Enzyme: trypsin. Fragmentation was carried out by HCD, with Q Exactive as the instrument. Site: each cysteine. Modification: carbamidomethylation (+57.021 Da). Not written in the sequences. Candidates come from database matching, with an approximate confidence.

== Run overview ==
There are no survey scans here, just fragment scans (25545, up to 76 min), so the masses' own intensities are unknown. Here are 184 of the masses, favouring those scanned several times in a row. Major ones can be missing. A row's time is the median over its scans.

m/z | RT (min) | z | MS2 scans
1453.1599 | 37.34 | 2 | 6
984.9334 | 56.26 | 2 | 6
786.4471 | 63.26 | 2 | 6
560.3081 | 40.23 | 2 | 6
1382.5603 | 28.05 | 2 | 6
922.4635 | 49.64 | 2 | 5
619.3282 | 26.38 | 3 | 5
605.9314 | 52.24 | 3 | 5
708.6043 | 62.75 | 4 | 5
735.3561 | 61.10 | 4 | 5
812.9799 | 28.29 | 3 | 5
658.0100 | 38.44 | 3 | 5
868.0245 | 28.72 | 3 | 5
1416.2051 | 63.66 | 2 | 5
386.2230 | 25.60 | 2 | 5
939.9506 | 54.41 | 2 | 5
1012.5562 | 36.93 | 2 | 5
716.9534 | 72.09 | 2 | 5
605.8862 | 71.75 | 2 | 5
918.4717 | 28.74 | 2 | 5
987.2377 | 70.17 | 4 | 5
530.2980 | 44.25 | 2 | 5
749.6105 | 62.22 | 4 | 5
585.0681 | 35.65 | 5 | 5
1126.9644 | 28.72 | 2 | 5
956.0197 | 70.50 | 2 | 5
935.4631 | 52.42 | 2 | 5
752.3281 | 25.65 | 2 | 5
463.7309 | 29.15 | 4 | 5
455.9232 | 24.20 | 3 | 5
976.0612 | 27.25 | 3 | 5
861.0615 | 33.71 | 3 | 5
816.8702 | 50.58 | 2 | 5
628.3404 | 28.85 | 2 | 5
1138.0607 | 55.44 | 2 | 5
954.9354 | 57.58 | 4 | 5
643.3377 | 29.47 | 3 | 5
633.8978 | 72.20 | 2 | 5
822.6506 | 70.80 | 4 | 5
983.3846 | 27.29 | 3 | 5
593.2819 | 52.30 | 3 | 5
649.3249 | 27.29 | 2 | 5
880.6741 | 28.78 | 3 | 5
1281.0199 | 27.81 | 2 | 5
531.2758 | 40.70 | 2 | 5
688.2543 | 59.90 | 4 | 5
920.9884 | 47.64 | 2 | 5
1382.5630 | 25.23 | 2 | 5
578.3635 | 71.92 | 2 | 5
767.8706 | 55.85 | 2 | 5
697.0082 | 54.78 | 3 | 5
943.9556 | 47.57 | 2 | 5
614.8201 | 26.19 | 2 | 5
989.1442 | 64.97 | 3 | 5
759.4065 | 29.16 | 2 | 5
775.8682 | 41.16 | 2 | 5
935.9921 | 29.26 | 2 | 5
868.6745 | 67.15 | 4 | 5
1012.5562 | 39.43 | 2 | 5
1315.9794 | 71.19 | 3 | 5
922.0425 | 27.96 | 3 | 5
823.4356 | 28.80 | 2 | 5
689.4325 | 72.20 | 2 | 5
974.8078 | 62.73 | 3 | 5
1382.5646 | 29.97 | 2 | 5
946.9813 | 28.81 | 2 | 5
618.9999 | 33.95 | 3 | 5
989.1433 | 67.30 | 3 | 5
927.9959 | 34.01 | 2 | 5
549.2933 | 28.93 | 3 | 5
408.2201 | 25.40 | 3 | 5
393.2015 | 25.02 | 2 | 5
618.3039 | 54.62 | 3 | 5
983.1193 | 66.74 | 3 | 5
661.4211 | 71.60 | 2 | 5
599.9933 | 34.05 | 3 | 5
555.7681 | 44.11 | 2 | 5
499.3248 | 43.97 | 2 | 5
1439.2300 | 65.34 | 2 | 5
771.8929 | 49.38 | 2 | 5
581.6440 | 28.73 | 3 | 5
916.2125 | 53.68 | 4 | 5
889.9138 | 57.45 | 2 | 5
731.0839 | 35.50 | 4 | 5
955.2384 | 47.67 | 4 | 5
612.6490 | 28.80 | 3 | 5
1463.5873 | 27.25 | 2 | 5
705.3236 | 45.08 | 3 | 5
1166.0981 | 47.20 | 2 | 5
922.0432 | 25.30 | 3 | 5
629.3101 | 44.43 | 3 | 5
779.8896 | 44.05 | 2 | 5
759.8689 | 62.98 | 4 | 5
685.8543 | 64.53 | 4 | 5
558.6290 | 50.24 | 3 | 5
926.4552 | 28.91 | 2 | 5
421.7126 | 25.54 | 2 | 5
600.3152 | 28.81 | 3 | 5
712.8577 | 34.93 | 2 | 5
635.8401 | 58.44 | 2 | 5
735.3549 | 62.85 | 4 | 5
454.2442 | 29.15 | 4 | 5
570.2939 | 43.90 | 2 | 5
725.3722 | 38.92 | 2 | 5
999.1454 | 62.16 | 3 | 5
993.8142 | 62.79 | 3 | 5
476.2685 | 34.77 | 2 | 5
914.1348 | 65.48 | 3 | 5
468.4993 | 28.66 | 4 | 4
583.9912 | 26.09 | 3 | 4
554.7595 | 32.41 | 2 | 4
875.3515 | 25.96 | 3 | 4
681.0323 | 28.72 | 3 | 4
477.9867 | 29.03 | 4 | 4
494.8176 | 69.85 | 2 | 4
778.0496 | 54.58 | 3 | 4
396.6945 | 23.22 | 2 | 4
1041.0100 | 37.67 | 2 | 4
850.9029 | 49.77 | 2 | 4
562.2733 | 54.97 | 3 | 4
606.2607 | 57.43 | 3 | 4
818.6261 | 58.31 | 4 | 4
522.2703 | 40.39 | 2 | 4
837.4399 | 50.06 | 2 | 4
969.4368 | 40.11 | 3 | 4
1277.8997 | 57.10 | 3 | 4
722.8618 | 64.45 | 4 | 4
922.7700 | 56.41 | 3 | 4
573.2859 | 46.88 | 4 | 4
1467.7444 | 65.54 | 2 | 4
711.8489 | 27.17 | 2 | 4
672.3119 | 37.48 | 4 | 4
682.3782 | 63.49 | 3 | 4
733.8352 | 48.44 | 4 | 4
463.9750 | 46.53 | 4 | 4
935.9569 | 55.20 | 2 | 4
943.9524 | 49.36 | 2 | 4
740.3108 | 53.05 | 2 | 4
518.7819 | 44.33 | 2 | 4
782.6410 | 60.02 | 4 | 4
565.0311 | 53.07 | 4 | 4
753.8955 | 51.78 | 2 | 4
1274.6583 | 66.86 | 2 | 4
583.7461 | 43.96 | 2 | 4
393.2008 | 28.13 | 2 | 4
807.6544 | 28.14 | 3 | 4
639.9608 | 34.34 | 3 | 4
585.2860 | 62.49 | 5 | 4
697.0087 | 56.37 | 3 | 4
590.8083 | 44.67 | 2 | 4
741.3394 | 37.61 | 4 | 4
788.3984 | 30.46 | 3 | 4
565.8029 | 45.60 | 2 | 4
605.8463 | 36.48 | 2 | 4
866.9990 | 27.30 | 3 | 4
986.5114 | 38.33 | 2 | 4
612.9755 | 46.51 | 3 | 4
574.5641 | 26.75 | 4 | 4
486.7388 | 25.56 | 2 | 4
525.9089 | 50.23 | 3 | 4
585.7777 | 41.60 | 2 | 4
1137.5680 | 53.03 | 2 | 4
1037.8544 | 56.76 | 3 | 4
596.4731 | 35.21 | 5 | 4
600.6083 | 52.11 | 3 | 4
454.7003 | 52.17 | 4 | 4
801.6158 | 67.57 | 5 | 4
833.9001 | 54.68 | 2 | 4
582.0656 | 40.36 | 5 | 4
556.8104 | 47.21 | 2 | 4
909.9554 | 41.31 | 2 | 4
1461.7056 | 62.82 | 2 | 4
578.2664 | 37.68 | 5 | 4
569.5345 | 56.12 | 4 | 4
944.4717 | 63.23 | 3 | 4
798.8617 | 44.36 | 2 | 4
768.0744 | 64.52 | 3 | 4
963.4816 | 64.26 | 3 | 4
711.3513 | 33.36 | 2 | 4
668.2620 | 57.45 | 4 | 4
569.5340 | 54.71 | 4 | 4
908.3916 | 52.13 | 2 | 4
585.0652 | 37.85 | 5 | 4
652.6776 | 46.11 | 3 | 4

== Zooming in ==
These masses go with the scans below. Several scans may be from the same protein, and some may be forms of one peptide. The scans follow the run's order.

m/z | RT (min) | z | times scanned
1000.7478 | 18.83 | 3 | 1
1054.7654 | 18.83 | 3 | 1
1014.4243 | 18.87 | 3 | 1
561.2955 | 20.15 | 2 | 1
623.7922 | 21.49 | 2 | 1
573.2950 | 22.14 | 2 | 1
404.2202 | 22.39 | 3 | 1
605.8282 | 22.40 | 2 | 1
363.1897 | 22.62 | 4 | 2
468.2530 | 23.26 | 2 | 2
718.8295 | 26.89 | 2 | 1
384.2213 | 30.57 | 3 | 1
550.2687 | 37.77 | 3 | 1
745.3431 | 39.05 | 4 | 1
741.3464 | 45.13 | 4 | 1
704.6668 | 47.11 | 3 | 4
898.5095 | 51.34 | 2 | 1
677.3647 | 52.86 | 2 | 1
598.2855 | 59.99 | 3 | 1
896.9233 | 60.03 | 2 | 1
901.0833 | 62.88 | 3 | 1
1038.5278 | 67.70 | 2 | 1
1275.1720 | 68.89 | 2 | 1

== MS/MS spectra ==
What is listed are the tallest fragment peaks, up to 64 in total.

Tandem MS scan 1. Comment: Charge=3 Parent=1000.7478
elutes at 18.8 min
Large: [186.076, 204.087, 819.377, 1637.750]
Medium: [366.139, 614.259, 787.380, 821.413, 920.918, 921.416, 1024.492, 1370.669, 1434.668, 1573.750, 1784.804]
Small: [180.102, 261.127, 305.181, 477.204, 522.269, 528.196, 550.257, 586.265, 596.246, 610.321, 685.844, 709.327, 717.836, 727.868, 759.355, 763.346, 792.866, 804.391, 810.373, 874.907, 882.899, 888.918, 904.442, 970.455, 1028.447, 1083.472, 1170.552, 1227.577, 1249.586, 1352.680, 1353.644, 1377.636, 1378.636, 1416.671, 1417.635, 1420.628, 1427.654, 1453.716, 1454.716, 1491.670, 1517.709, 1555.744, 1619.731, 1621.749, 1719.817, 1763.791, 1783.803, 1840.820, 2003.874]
Candidate: IM[+15.9949]ESHPN[+1565.5601]GTFSAK, probability 90%
Annotation: 305.18 [y3]; 610.32 [y6]; 821.41 [y8]; 261.13 [b2]; 477.20 [b4]; 614.26 [b5]; 804.39 [y8-NH3]; 550.26 [b5-CH4SO]; 596.25 [b5-H2O]; 586.27 [a5]; 186.08 [HexNAc-H2O]; 204.09 [HexNAc]; 366.14 [HexHexNAc]; 528.20 [Hex2HexNAc]; 717.84 [Y0++]; 819.38 [Y1++]; 920.92 [Y2++]; 1434.67 [Y0]; 1637.75 [Y1]; 1783.80 [Y1+Fuc]; 1840.82 [Y2]; 921.42 [Y2++ M+1]; 1784.80 [Y1+Fuc M+1]

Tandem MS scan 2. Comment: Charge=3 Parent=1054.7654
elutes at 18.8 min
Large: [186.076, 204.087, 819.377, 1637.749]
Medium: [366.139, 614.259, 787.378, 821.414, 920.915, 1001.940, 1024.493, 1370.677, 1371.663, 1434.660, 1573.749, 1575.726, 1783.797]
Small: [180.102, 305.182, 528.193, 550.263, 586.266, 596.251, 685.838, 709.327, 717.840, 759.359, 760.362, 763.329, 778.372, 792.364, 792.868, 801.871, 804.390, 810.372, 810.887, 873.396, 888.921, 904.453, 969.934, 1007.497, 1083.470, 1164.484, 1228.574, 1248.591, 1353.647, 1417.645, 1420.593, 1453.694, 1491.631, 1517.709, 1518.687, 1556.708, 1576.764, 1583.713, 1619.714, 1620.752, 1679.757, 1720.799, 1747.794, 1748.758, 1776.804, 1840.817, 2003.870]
Candidate: no confident match

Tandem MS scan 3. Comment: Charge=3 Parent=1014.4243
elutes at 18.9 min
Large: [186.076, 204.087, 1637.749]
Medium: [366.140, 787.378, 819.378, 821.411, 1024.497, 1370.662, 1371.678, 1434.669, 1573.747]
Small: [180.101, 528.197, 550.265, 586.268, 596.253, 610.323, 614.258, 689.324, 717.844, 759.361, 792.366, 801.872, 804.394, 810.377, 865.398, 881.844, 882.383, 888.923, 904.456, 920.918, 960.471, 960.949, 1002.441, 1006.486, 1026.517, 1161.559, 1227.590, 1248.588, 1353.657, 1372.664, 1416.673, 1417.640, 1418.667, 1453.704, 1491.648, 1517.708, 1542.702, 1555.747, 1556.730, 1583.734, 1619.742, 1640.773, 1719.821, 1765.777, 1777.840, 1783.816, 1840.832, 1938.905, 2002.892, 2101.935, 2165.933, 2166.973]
Candidate: IM[+15.9949]ESHPN[+1606.5867]GTFSAK, probability 90%
Annotation: 610.32 [y6]; 821.41 [y8]; 614.26 [b5]; 882.38 [b8]; 804.39 [y8-NH3]; 550.27 [b5-CH4SO]; 596.25 [b5-H2O]; 586.27 [a5]; 186.08 [HexNAc-H2O]; 204.09 [HexNAc]; 366.14 [HexHexNAc]; 528.20 [Hex2HexNAc]; 717.84 [Y0++]; 819.38 [Y1++]; 920.92 [Y2++]; 1434.67 [Y0]; 1637.75 [Y1]; 1783.82 [Y1+Fuc]; 1840.83 [Y2]; 2002.89 [Y3]

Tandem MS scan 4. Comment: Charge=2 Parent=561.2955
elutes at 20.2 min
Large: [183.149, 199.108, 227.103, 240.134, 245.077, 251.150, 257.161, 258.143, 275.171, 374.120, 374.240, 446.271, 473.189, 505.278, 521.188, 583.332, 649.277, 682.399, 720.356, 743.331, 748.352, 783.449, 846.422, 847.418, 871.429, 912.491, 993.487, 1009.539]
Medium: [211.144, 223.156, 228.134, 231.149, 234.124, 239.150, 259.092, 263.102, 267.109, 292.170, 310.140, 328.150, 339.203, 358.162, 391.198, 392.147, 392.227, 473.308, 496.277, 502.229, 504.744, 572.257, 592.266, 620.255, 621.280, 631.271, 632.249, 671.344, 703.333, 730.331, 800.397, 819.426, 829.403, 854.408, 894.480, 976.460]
Candidate: KFDEEVVQK, probability 99%
Annotation: 275.17 [y2]; 374.24 [y3]; 473.31 [y4]; 846.42 [y7]; 993.49 [y8]; 391.20 [b3]; 649.28 [b5]; 748.35 [b6]; 847.42 [b7]; 257.16 [y2-H2O]; 258.14 [y2-NH3]; 976.46 [y8-NH3]; 502.23 [b4-H2O]; 631.27 [b5-H2O]; 632.25 [b5-NH3]; 829.40 [b7-H2O]; 720.36 [a6]; 819.43 [a7]; 358.16 [internal EEV]; 374.12 [internal DEE]; 392.15 [internal FDE]; 473.19 [internal DEEV]; 521.19 [internal FDEE]

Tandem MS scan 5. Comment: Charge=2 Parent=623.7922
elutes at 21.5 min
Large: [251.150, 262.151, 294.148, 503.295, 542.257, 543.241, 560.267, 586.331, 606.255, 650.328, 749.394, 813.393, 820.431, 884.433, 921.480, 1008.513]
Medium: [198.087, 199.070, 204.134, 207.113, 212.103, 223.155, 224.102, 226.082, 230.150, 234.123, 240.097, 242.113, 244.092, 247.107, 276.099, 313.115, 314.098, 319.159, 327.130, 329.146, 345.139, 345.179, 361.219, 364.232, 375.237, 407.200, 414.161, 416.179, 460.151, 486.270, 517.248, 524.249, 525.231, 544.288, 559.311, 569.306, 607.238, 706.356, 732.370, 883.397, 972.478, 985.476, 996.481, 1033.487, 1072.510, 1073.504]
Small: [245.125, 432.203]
Candidate: SSSTAYM[+15.9949]QLSR, probability 99%
Annotation: 262.15 [y2]; 375.24 [y3]; 503.30 [y4]; 650.33 [y5]; 813.39 [y6]; 407.20 [y6++]; 884.43 [y7]; 985.48 [y8]; 1072.51 [y9]; 245.13 [y2-NH3]; 486.27 [y4-NH3]; 586.33 [y5-CH4SO]; 749.39 [y6-CH4SO]; 820.43 [y7-CH4SO]; 921.48 [y8-CH4SO]; 1008.51 [y9-CH4SO]; 244.09 [b3-H2O]; 345.14 [b4-H2O]; 416.18 [b5-H2O]

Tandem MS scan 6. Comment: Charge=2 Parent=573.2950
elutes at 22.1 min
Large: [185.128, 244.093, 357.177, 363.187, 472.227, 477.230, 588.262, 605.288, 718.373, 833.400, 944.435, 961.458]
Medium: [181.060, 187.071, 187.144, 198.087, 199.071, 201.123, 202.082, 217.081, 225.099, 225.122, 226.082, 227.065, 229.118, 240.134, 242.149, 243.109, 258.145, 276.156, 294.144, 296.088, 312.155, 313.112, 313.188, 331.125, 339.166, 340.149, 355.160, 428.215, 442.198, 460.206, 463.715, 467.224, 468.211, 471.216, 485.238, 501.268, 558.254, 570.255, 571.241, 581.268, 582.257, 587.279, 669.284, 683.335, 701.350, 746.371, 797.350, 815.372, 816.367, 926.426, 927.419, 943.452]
Candidate: ALQDLQNSEK, probability 99%
Annotation: 276.16 [y2]; 363.19 [y3]; 477.23 [y4]; 605.29 [y5]; 718.37 [y6]; 833.40 [y7]; 961.46 [y8]; 185.13 [b2]; 313.19 [b3]; 428.22 [b4]; 258.15 [y2-H2O]; 460.21 [y4-NH3]; 587.28 [y5-H2O]; 588.26 [y5-NH3]; 294.14 [y5-H2O++]; 701.35 [y6-NH3]; 816.37 [y7-NH3]; 943.45 [y8-H2O]; 944.44 [y8-NH3]; 472.23 [y8-H2O++]; 199.07 [internal SE-H2O]; 201.12 [internal DL-CO]; 202.08 [internal NS]; 217.08 [internal SE]; 229.12 [internal DL]; 242.15 [internal LQ]; 243.11 [internal QN]; 244.09 [internal QD]; 313.11 [internal NSE-H2O]; 331.13 [internal NSE]; 357.18 [internal LQD]; 471.22 [internal DLQN]; 485.24 [internal QDLQ]

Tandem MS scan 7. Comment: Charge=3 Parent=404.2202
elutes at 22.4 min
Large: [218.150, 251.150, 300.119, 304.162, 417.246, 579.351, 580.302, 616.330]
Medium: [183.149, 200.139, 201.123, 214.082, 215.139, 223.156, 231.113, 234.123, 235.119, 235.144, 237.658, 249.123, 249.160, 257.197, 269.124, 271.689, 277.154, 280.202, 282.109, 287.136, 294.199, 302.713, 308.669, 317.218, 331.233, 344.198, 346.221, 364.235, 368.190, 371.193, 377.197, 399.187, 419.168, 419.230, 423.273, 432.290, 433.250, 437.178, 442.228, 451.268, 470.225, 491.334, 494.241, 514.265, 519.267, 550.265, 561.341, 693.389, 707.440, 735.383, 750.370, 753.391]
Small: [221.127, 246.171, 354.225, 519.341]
Candidate: GSSLLHPSDVAK, probability 90%
Annotation: 218.15 [y2]; 317.22 [y3]; 616.33 [y6]; 308.67 [y6++]; 753.39 [y7]; 377.20 [y7++]; 200.14 [y2-H2O]; 201.12 [y2-NH3]; 735.38 [y7-H2O]; 368.19 [y7-H2O++]; 214.08 [b3-H2O]; 282.11 [internal PSD-H2O]; 300.12 [internal PSD]; 364.24 [internal LLH]; 399.19 [internal PSDV]; 437.18 [internal HPSD]; 451.27 [internal SLLH]; 470.23 [internal PSDVA]

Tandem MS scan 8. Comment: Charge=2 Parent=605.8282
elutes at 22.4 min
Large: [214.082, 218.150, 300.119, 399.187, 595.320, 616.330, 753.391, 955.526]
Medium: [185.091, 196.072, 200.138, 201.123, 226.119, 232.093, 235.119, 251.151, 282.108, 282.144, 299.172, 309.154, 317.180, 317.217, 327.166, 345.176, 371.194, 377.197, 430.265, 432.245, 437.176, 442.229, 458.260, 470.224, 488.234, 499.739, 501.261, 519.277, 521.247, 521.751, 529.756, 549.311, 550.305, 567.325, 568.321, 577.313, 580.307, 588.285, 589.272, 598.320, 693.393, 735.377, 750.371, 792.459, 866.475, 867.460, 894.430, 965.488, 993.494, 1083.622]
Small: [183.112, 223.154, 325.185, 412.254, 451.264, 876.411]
The same neutral mass as scan 7, in a different charge state and at about the same time. Shared peaks include that scan's y2, y3, y6, y7 and y7++.
Candidate: GSSLLHPSDVAK, probability 99%
Annotation: 218.15 [y2]; 317.22 [y3]; 432.25 [y4]; 519.28 [y5]; 616.33 [y6]; 753.39 [y7]; 377.20 [y7++]; 866.48 [y8]; 577.31 [y11++]; 232.09 [b3]; 345.18 [b4]; 458.26 [b5]; 595.32 [b6]; 894.43 [b9]; 993.49 [b10]; 200.14 [y2-H2O]; 201.12 [y2-NH3]; 501.26 [y5-H2O]; 598.32 [y6-H2O]; 735.38 [y7-H2O]; 214.08 [b3-H2O]; 327.17 [b4-H2O]; 317.18 [a4]; 430.27 [a5]; 567.33 [a6]; 185.09 [internal PS]; 223.15 [internal LH-CO]; 235.12 [internal HP]; 251.15 [internal LH]; 282.11 [internal PSD-H2O]; 300.12 [internal PSD]; 399.19 [internal PSDV]; 437.18 [internal HPSD]; 451.26 [internal SLLH]; 470.22 [internal PSDVA]

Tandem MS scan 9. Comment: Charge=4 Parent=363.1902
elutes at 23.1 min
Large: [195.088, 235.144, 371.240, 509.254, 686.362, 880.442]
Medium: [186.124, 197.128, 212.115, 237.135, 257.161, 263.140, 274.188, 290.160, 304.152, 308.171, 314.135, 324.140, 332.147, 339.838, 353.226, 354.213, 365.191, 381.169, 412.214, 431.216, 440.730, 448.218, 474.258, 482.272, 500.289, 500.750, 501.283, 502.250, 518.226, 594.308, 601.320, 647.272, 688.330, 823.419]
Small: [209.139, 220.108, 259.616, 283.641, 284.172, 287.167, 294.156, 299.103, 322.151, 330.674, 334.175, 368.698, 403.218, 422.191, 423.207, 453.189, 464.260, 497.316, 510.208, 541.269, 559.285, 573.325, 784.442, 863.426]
Candidate: YVAVHGHWEPVR, probability 99%
Annotation: 274.19 [y2]; 371.24 [y3]; 186.12 [y3++]; 500.29 [y4]; 686.36 [y5]; 823.42 [y6]; 412.21 [y6++]; 880.44 [y7]; 440.73 [y7++]; 294.16 [y7+++]; 509.25 [y8++]; 339.84 [y8+++]; 594.31 [y10++]; 263.14 [b2]; 334.18 [b3]; 257.16 [y2-NH3]; 354.21 [y3-NH3]; 482.27 [y4-H2O]; 235.14 [a2]; 195.09 [internal HG]; 197.13 [internal PV]; 209.14 [internal VH-CO]; 237.14 [internal VH]; 308.17 [internal AVH]; 332.15 [internal HGH]; 365.19 [internal AVHG]; 381.17 [internal GHW]; 431.22 [internal VHGH]; 453.19 [internal HWE]; 510.21 [internal GHWE]; 518.23 [internal HGHW]

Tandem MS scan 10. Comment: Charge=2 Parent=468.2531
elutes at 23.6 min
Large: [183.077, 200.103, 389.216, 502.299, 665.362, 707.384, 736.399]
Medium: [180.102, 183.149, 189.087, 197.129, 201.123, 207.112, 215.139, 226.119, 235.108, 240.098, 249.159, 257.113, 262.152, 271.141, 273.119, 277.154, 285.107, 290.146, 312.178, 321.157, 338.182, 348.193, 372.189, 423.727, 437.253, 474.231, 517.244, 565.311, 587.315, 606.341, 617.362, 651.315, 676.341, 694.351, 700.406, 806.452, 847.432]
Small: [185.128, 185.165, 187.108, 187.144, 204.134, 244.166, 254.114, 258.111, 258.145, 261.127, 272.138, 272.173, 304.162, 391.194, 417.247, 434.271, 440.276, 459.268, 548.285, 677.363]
Candidate: AQAYIVDR, probability 99%
Annotation: 290.15 [y2]; 389.22 [y3]; 502.30 [y4]; 665.36 [y5]; 736.40 [y6]; 200.10 [b2]; 271.14 [b3]; 272.14 [y2-H2O]; 273.12 [y2-NH3]; 372.19 [y3-NH3]; 847.43 [y7-NH3]; 423.73 [y7-H2O++]; 183.08 [b2-NH3]; 254.11 [b3-NH3]; 207.11 [internal AY-CO]; 235.11 [internal AY]; 249.16 [internal YI-CO]; 277.15 [internal YI]; 348.19 [internal AYI]

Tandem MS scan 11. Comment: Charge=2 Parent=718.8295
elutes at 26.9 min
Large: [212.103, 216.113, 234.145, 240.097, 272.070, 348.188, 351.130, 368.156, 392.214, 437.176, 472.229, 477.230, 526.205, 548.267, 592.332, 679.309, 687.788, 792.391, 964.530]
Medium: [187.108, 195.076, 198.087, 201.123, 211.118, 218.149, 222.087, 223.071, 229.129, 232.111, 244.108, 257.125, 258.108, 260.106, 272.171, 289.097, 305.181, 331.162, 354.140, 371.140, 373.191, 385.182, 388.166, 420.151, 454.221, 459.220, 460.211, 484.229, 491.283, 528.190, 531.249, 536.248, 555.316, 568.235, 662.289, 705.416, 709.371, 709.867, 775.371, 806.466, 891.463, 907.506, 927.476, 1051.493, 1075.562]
Candidate: EQQCVIMAENSK, probability 99%
Annotation: 234.15 [y2]; 348.19 [y3]; 477.23 [y4]; 548.27 [y5]; 679.31 [y6]; 792.39 [y7]; 891.46 [y8]; 1051.49 [y9]; 258.11 [b2]; 331.16 [y3-NH3]; 459.22 [y4-H2O]; 662.29 [y6-NH3]; 775.37 [y7-NH3]; 240.10 [b2-H2O]; 368.16 [b3-H2O]; 528.19 [b4-H2O]; 229.13 [internal QQ-CO]; 232.11 [internal CV-CO]; 257.13 [internal QQ]; 260.11 [internal CV]; 289.10 [internal QC]; 373.19 [internal CVI]; 388.17 [internal QCV]

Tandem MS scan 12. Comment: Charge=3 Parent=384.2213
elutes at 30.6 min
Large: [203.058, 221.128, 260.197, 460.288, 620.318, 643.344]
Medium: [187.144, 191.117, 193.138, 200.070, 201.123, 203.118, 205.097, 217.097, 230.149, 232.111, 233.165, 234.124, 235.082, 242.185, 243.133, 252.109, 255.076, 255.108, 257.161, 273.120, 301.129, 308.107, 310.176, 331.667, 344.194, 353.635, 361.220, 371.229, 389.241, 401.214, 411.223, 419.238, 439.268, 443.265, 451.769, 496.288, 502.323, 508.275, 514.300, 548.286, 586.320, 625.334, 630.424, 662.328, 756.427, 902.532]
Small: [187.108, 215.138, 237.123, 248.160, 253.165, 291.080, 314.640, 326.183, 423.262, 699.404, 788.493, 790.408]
Candidate: TFGGGTKLEIK, probability 50%; TFGGGTKLELK, probability 50%
Mass alone cannot separate the I and L versions.
Annotation under the best match: 260.20 [y2]; 389.24 [y3]; 502.32 [y4]; 630.42 [y5]; 788.49 [y7]; 423.26 [y8++]; 902.53 [y9]; 451.77 [y9++]; 242.19 [y2-H2O]; 371.23 [y3-H2O]; 221.13 [a2]; 273.12 [internal GGGT]; 344.19 [internal GGTK]

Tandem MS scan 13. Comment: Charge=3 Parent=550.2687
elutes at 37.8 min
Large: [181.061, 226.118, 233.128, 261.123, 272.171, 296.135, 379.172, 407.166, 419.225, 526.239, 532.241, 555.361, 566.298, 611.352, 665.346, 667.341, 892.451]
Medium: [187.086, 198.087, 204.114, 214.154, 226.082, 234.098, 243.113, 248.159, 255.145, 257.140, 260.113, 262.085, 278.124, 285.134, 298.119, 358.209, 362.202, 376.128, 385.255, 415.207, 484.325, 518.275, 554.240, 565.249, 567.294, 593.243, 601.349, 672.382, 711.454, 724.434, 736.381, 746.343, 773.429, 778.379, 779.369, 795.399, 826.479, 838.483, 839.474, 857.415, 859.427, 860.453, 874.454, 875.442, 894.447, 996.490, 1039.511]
Candidate: WQGTHFPQTFGGGTK, probability 99%
Annotation: 248.16 [y2]; 362.20 [y4]; 419.23 [y5]; 566.30 [y6]; 667.34 [y7]; 795.40 [y8]; 892.45 [y9]; 1039.51 [y10]; 379.17 [b6++]; 778.38 [y8-NH3]; 298.12 [b2-NH3]; 593.24 [b5-NH3]; 278.12 [internal GTH-H2O]; 296.14 [internal GTH]

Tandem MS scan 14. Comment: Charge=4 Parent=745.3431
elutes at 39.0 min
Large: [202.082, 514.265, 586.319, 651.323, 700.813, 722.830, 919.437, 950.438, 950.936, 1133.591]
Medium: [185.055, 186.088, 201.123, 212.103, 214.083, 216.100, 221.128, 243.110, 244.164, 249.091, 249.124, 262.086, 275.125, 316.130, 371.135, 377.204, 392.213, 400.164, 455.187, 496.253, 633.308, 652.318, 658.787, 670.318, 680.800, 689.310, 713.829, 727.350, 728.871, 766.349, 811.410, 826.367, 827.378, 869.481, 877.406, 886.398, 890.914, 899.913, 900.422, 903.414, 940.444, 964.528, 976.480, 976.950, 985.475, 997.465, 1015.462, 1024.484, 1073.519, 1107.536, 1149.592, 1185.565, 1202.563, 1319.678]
Candidate: VTM[+15.9949]TCSASSSISYMHWYQQKPGTSPK, probability 90%
Annotation: 244.16 [y2]; 586.32 [y6]; 1133.59 [y10]; 1319.68 [y11]; 728.87 [y12++]; 919.44 [y15++]; 1185.57 [y21++]; 201.12 [b2]; 455.19 [internal MHW]

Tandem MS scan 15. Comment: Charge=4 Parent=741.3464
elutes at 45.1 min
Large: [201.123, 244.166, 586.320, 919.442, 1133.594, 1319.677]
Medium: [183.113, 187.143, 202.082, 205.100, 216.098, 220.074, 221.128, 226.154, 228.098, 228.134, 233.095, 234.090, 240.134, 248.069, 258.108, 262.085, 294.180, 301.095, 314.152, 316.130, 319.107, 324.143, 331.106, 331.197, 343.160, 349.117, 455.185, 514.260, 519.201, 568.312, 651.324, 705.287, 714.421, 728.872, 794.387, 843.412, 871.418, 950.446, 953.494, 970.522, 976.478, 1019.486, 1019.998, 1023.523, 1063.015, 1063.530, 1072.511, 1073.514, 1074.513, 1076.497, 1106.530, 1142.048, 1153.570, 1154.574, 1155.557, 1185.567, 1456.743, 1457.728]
Relative to scan 14, this peptide measures about 15.99 Da lighter. Shared peaks include that scan's b2, y2, y6, y10, y11, y12++, y15++ and y21++.
Candidate: VTMTCSASSSISYMHWYQQKPGTSPK, probability 99%
Annotation: 244.17 [y2]; 331.20 [y3]; 586.32 [y6]; 714.42 [y7]; 1133.59 [y10]; 1319.68 [y11]; 1456.74 [y12]; 728.87 [y12++]; 794.39 [y13++]; 919.44 [y15++]; 1063.02 [y18++]; 1106.53 [y19++]; 1142.05 [y20++]; 1185.57 [y21++]; 201.12 [b2]; 226.15 [y2-H2O]; 568.31 [y6-H2O]; 183.11 [b2-H2O]; 314.15 [b3-H2O]; 205.10 [internal TM-CO]; 220.07 [internal CS-CO]; 233.10 [internal TM]; 234.09 [internal TC-CO]; 248.07 [internal CS]; 262.09 [internal TC]; 301.10 [internal CSA-H2O]; 319.11 [internal CSA]; 331.11 [internal TCS-H2O]; 343.16 [internal PGTS]; 349.12 [internal TCS]; 455.19 [internal MHW]; 519.20 [internal SYMH]

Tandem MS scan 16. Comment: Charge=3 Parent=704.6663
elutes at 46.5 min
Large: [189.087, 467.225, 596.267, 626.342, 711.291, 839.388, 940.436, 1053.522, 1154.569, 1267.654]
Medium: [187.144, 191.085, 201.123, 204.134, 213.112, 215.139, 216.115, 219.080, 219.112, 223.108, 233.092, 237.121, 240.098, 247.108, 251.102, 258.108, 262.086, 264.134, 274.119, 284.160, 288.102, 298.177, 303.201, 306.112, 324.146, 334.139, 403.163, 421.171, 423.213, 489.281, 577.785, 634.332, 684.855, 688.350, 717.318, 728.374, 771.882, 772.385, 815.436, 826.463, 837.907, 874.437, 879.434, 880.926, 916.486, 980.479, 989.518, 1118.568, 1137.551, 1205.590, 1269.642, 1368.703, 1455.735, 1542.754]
Candidate: STYSMSSTLTLTKDEYER, probability 99%
Annotation: 467.23 [y3]; 596.27 [y4]; 711.29 [y5]; 839.39 [y6]; 940.44 [y7]; 1053.52 [y8]; 1154.57 [y9]; 577.79 [y9++]; 1267.65 [y10]; 634.33 [y10++]; 1368.70 [y11]; 684.86 [y11++]; 1455.74 [y12]; 728.37 [y12++]; 1542.75 [y13]; 771.88 [y13++]; 880.93 [y15++]; 189.09 [b2]; 1137.55 [y9-NH3]; 334.14 [b3-H2O]; 421.17 [b4-H2O]; 187.14 [internal TL-CO]; 191.09 [internal SM-CO]; 215.14 [internal TL]; 219.08 [internal SM]; 223.11 [internal YS-CO]; 233.09 [internal YS-H2O]; 251.10 [internal YS]; 288.10 [internal SMS-H2O]; 306.11 [internal SMS]; 772.39 [y13++ M+1]

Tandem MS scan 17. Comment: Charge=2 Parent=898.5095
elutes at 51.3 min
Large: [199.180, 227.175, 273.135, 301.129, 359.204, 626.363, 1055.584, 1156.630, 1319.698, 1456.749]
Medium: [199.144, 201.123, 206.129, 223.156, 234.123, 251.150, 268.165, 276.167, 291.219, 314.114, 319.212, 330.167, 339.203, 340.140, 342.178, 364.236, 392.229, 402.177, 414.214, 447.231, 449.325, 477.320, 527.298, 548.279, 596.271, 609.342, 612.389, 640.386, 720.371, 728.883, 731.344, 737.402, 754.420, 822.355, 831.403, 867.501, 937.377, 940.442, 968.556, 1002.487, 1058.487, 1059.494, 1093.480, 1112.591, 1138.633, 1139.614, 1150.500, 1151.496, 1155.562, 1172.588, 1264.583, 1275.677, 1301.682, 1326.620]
Candidate: LLIHYTSTLQPGIPSR, probability 99%
Annotation: 359.20 [y3]; 626.36 [y6]; 754.42 [y7]; 867.50 [y8]; 968.56 [y9]; 1055.58 [y10]; 1156.63 [y11]; 1319.70 [y12]; 1456.75 [y13]; 728.88 [y13++]; 227.18 [b2]; 477.32 [b4]; 640.39 [b5]; 342.18 [y3-NH3]; 609.34 [y6-NH3]; 737.40 [y7-NH3]; 1138.63 [y11-H2O]; 1139.61 [y11-NH3]; 1301.68 [y12-H2O]; 720.37 [y13-NH3++]; 199.18 [a2]; 449.33 [a4]; 612.39 [a5]; 223.16 [internal IH-CO]; 251.15 [internal IH]; 268.17 [internal PGI]; 273.14 [internal HY-CO]; 301.13 [internal HY]; 339.20 [internal LQP]; 364.24 [internal LIH]; 402.18 [internal HYT]; 414.21 [internal IHY]; 527.30 [internal LIHY]

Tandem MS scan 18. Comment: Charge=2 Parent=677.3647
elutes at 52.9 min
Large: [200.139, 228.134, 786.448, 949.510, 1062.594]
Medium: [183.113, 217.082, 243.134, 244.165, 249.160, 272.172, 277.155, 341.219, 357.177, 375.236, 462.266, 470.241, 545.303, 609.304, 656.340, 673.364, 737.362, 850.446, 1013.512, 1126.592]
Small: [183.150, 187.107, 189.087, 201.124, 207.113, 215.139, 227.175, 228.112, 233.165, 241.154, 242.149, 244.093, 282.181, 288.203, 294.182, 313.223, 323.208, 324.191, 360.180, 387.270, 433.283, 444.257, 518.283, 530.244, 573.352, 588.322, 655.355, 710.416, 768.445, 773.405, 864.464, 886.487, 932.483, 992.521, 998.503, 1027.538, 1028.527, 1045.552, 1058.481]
Candidate: NILYLQM[+15.9949]SSLR, probability 99%
Annotation: 288.20 [y2]; 375.24 [y3]; 462.27 [y4]; 609.30 [y5]; 737.36 [y6]; 850.45 [y7]; 1013.51 [y8]; 1126.59 [y9]; 228.13 [b2]; 341.22 [b3]; 444.26 [y4-H2O]; 545.30 [y5-CH4SO]; 673.36 [y6-CH4SO]; 360.18 [y6-H2O++]; 786.45 [y7-CH4SO]; 949.51 [y8-CH4SO]; 1062.59 [y9-CH4SO]; 323.21 [b3-H2O]; 324.19 [b3-NH3]; 200.14 [a2]; 313.22 [a3]; 183.11 [internal SL-H2O]; 201.12 [internal SL]; 227.18 [internal IL]; 242.15 [internal LQ]; 249.16 [internal LY-CO]; 277.16 [internal LY]

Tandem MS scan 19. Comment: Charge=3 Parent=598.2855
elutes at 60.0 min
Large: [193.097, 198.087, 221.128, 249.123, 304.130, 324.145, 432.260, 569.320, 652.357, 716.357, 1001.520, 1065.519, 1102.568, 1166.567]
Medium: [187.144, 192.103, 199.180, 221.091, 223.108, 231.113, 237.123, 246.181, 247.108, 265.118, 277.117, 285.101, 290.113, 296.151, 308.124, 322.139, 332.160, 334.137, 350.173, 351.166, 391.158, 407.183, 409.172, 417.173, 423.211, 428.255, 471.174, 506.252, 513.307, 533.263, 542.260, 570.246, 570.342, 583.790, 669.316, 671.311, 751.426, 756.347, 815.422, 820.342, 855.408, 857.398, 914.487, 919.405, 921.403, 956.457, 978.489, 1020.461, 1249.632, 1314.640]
Candidate: ASGYTFTSYVM[+15.9949]HWVK, probability 99%
Annotation: 246.18 [y2]; 432.26 [y3]; 569.32 [y4]; 716.36 [y5]; 815.42 [y6]; 978.49 [y7]; 1065.52 [y8]; 533.26 [y8++]; 1166.57 [y9]; 583.79 [y9++]; 652.36 [y5-CH4SO]; 751.43 [y6-CH4SO]; 914.49 [y7-CH4SO]; 1001.52 [y8-CH4SO]; 1102.57 [y9-CH4SO]; 1249.63 [y10-CH4SO]; 198.09 [b3-H2O]; 290.11 [internal SGY-H2O]; 304.13 [internal GYT-H2O]; 308.12 [internal SGY]; 322.14 [internal GYT]; 332.16 [internal TFT-H2O]; 350.17 [internal TFT]; 409.17 [internal SGYT]; 423.21 [internal HWV]; 570.25 [internal VM[+15.9949]HW]

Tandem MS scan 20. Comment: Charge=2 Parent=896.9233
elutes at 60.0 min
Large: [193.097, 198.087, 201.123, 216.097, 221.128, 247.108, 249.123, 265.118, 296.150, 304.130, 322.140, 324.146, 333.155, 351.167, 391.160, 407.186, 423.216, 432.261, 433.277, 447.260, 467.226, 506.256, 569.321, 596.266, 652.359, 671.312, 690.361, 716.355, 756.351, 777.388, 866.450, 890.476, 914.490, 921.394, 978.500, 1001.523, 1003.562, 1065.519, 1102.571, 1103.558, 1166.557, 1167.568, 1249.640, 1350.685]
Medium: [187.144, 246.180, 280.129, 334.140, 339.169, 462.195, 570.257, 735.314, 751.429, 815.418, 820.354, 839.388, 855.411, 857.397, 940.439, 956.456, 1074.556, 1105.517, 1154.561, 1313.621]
The same neutral mass as scan 19, in a different charge state and at about the same time. The peaks in common include scan 19's y2, y3, y4, y5, y6, y7, y8 and y9.
Candidate: ASGYTFTSYVM[+15.9949]HWVK, probability 99%
Annotation: 246.18 [y2]; 432.26 [y3]; 569.32 [y4]; 716.36 [y5]; 815.42 [y6]; 978.50 [y7]; 1065.52 [y8]; 1166.56 [y9]; 1313.62 [y10]; 216.10 [b3]; 652.36 [y5-CH4SO]; 751.43 [y6-CH4SO]; 914.49 [y7-CH4SO]; 1001.52 [y8-CH4SO]; 1102.57 [y9-CH4SO]; 1249.64 [y10-CH4SO]; 1350.69 [y11-CH4SO]; 198.09 [b3-H2O]; 462.20 [b5-H2O]; 1167.57 [y9 M+1]

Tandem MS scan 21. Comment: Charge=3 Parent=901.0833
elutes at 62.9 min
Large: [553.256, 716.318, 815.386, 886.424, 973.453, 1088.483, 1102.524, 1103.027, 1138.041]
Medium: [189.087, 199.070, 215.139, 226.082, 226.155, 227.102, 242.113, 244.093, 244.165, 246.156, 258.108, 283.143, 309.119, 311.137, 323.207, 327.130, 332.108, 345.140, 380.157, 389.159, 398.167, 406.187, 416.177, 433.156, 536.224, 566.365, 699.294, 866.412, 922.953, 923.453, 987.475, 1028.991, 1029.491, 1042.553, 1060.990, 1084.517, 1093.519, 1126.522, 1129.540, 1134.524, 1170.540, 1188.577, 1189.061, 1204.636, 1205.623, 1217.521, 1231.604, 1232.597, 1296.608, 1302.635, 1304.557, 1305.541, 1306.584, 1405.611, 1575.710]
Candidate: SSSTAYMQLS[+27.9949]SLISEDSAVYFCAR, probability 40%; SSSTAYMQLSS[+27.9949]LISEDSAVYFCAR, probability 40%
The fragments leave the site open.
Annotation under the best match: 246.16 [y2]; 406.19 [y3]; 553.26 [y4]; 716.32 [y5]; 815.39 [y6]; 886.42 [y7]; 973.45 [y8]; 1088.48 [y9]; 1217.52 [y10]; 1304.56 [y11]; 987.48 [y17++]; 1134.52 [y19++]; 389.16 [y3-NH3]; 536.22 [y4-NH3]; 699.29 [y5-NH3]; 244.09 [b3-H2O]; 345.14 [b4-H2O]; 416.18 [b5-H2O]; 189.09 [internal ST]; 283.14 [internal YF-CO]; 311.14 [internal YF]; 332.11 [internal SED]

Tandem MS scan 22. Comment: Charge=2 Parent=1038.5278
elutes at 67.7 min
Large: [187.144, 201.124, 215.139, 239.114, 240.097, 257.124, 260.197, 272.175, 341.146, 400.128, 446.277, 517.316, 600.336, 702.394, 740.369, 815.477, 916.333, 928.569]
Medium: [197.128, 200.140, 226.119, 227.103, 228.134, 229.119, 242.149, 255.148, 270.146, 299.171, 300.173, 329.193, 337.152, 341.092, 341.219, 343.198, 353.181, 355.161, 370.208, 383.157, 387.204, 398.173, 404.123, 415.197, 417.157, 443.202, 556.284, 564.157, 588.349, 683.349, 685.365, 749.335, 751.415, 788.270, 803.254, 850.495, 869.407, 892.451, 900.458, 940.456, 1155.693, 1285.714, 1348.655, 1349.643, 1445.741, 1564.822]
Candidate: TIQQCCENILLNAAWLK isolated at M+1, probability 90%
Source protein: Puromycin-sensitive aminopeptidase (NPEPPS, P55786)
Annotation: 260.20 [y2]; 446.28 [y3]; 517.32 [y4]; 588.35 [y5]; 702.39 [y6]; 815.48 [y7]; 928.57 [y8]; 1155.69 [y10]; 215.14 [b2]; 343.20 [b3]; 685.37 [y6-NH3]; 197.13 [b2-H2O]; 187.14 [a2]; 257.12 [internal NAA]; 299.17 [internal LNA]; 341.22 [internal NIL]; 370.21 [internal IQQ]; 404.12 [internal CEN]; 417.16 [internal QQC]; 443.20 [internal NAAW]; 564.16 [internal CCEN]

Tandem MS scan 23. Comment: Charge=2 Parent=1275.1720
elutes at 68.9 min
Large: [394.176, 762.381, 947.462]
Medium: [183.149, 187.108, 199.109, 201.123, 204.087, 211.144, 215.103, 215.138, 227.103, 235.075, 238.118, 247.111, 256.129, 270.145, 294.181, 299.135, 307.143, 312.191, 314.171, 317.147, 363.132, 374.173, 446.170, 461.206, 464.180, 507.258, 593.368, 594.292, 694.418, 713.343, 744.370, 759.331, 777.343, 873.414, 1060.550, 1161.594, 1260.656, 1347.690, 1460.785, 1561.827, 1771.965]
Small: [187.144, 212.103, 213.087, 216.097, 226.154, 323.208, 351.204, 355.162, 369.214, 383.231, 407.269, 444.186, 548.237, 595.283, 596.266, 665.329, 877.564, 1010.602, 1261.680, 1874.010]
Candidate: QGFQNTTIEQIASQAGVSPPTVFK isolated at M+1, probability 45%
Annotation: 294.18 [y2]; 1771.97 [y17]; 461.21 [b4]; 777.34 [b7]; 444.19 [b4-NH3]; 759.33 [b7-H2O]; 873.41 [b8-NH3]

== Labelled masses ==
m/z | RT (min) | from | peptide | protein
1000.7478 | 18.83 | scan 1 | IM[+15.9949]ESHPN[+1565.5601]GTFSAK | -
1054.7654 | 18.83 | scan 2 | unassigned | -
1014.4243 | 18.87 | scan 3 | IM[+15.9949]ESHPN[+1606.5867]GTFSAK | -
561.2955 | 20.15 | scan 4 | KFDEEVVQK | -
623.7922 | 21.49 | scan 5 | SSSTAYM[+15.9949]QLSR | -
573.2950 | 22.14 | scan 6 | ALQDLQNSEK | -
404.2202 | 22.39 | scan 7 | GSSLLHPSDVAK | -
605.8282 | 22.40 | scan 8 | GSSLLHPSDVAK | -
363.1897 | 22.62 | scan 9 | YVAVHGHWEPVR | -
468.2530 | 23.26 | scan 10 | AQAYIVDR | -
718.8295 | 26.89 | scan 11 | EQQCVIMAENSK | -
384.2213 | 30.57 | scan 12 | TFGGGTKLEIK (I or L uncertain) | -
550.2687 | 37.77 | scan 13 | WQGTHFPQTFGGGTK | -
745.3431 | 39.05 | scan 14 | VTM[+15.9949]TCSASSSISYMHWYQQKPGTSPK | -
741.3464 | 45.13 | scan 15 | VTMTCSASSSISYMHWYQQKPGTSPK | -
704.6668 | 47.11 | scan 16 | STYSMSSTLTLTKDEYER | -
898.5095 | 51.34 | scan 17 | LLIHYTSTLQPGIPSR | -
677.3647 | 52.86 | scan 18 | NILYLQM[+15.9949]SSLR | -
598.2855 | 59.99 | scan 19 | ASGYTFTSYVM[+15.9949]HWVK | -
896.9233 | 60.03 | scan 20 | ASGYTFTSYVM[+15.9949]HWVK | -
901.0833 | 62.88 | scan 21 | SSSTAYMQLS[+27.9949]SLISEDSAVYFCAR (site uncertain) | -
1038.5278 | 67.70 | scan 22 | TIQQCCENILLNAAWLK isolated at M+1 | NPEPPS
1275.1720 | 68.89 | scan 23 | QGFQNTTIEQIASQAGVSPPTVFK isolated at M+1 (only a guess) | -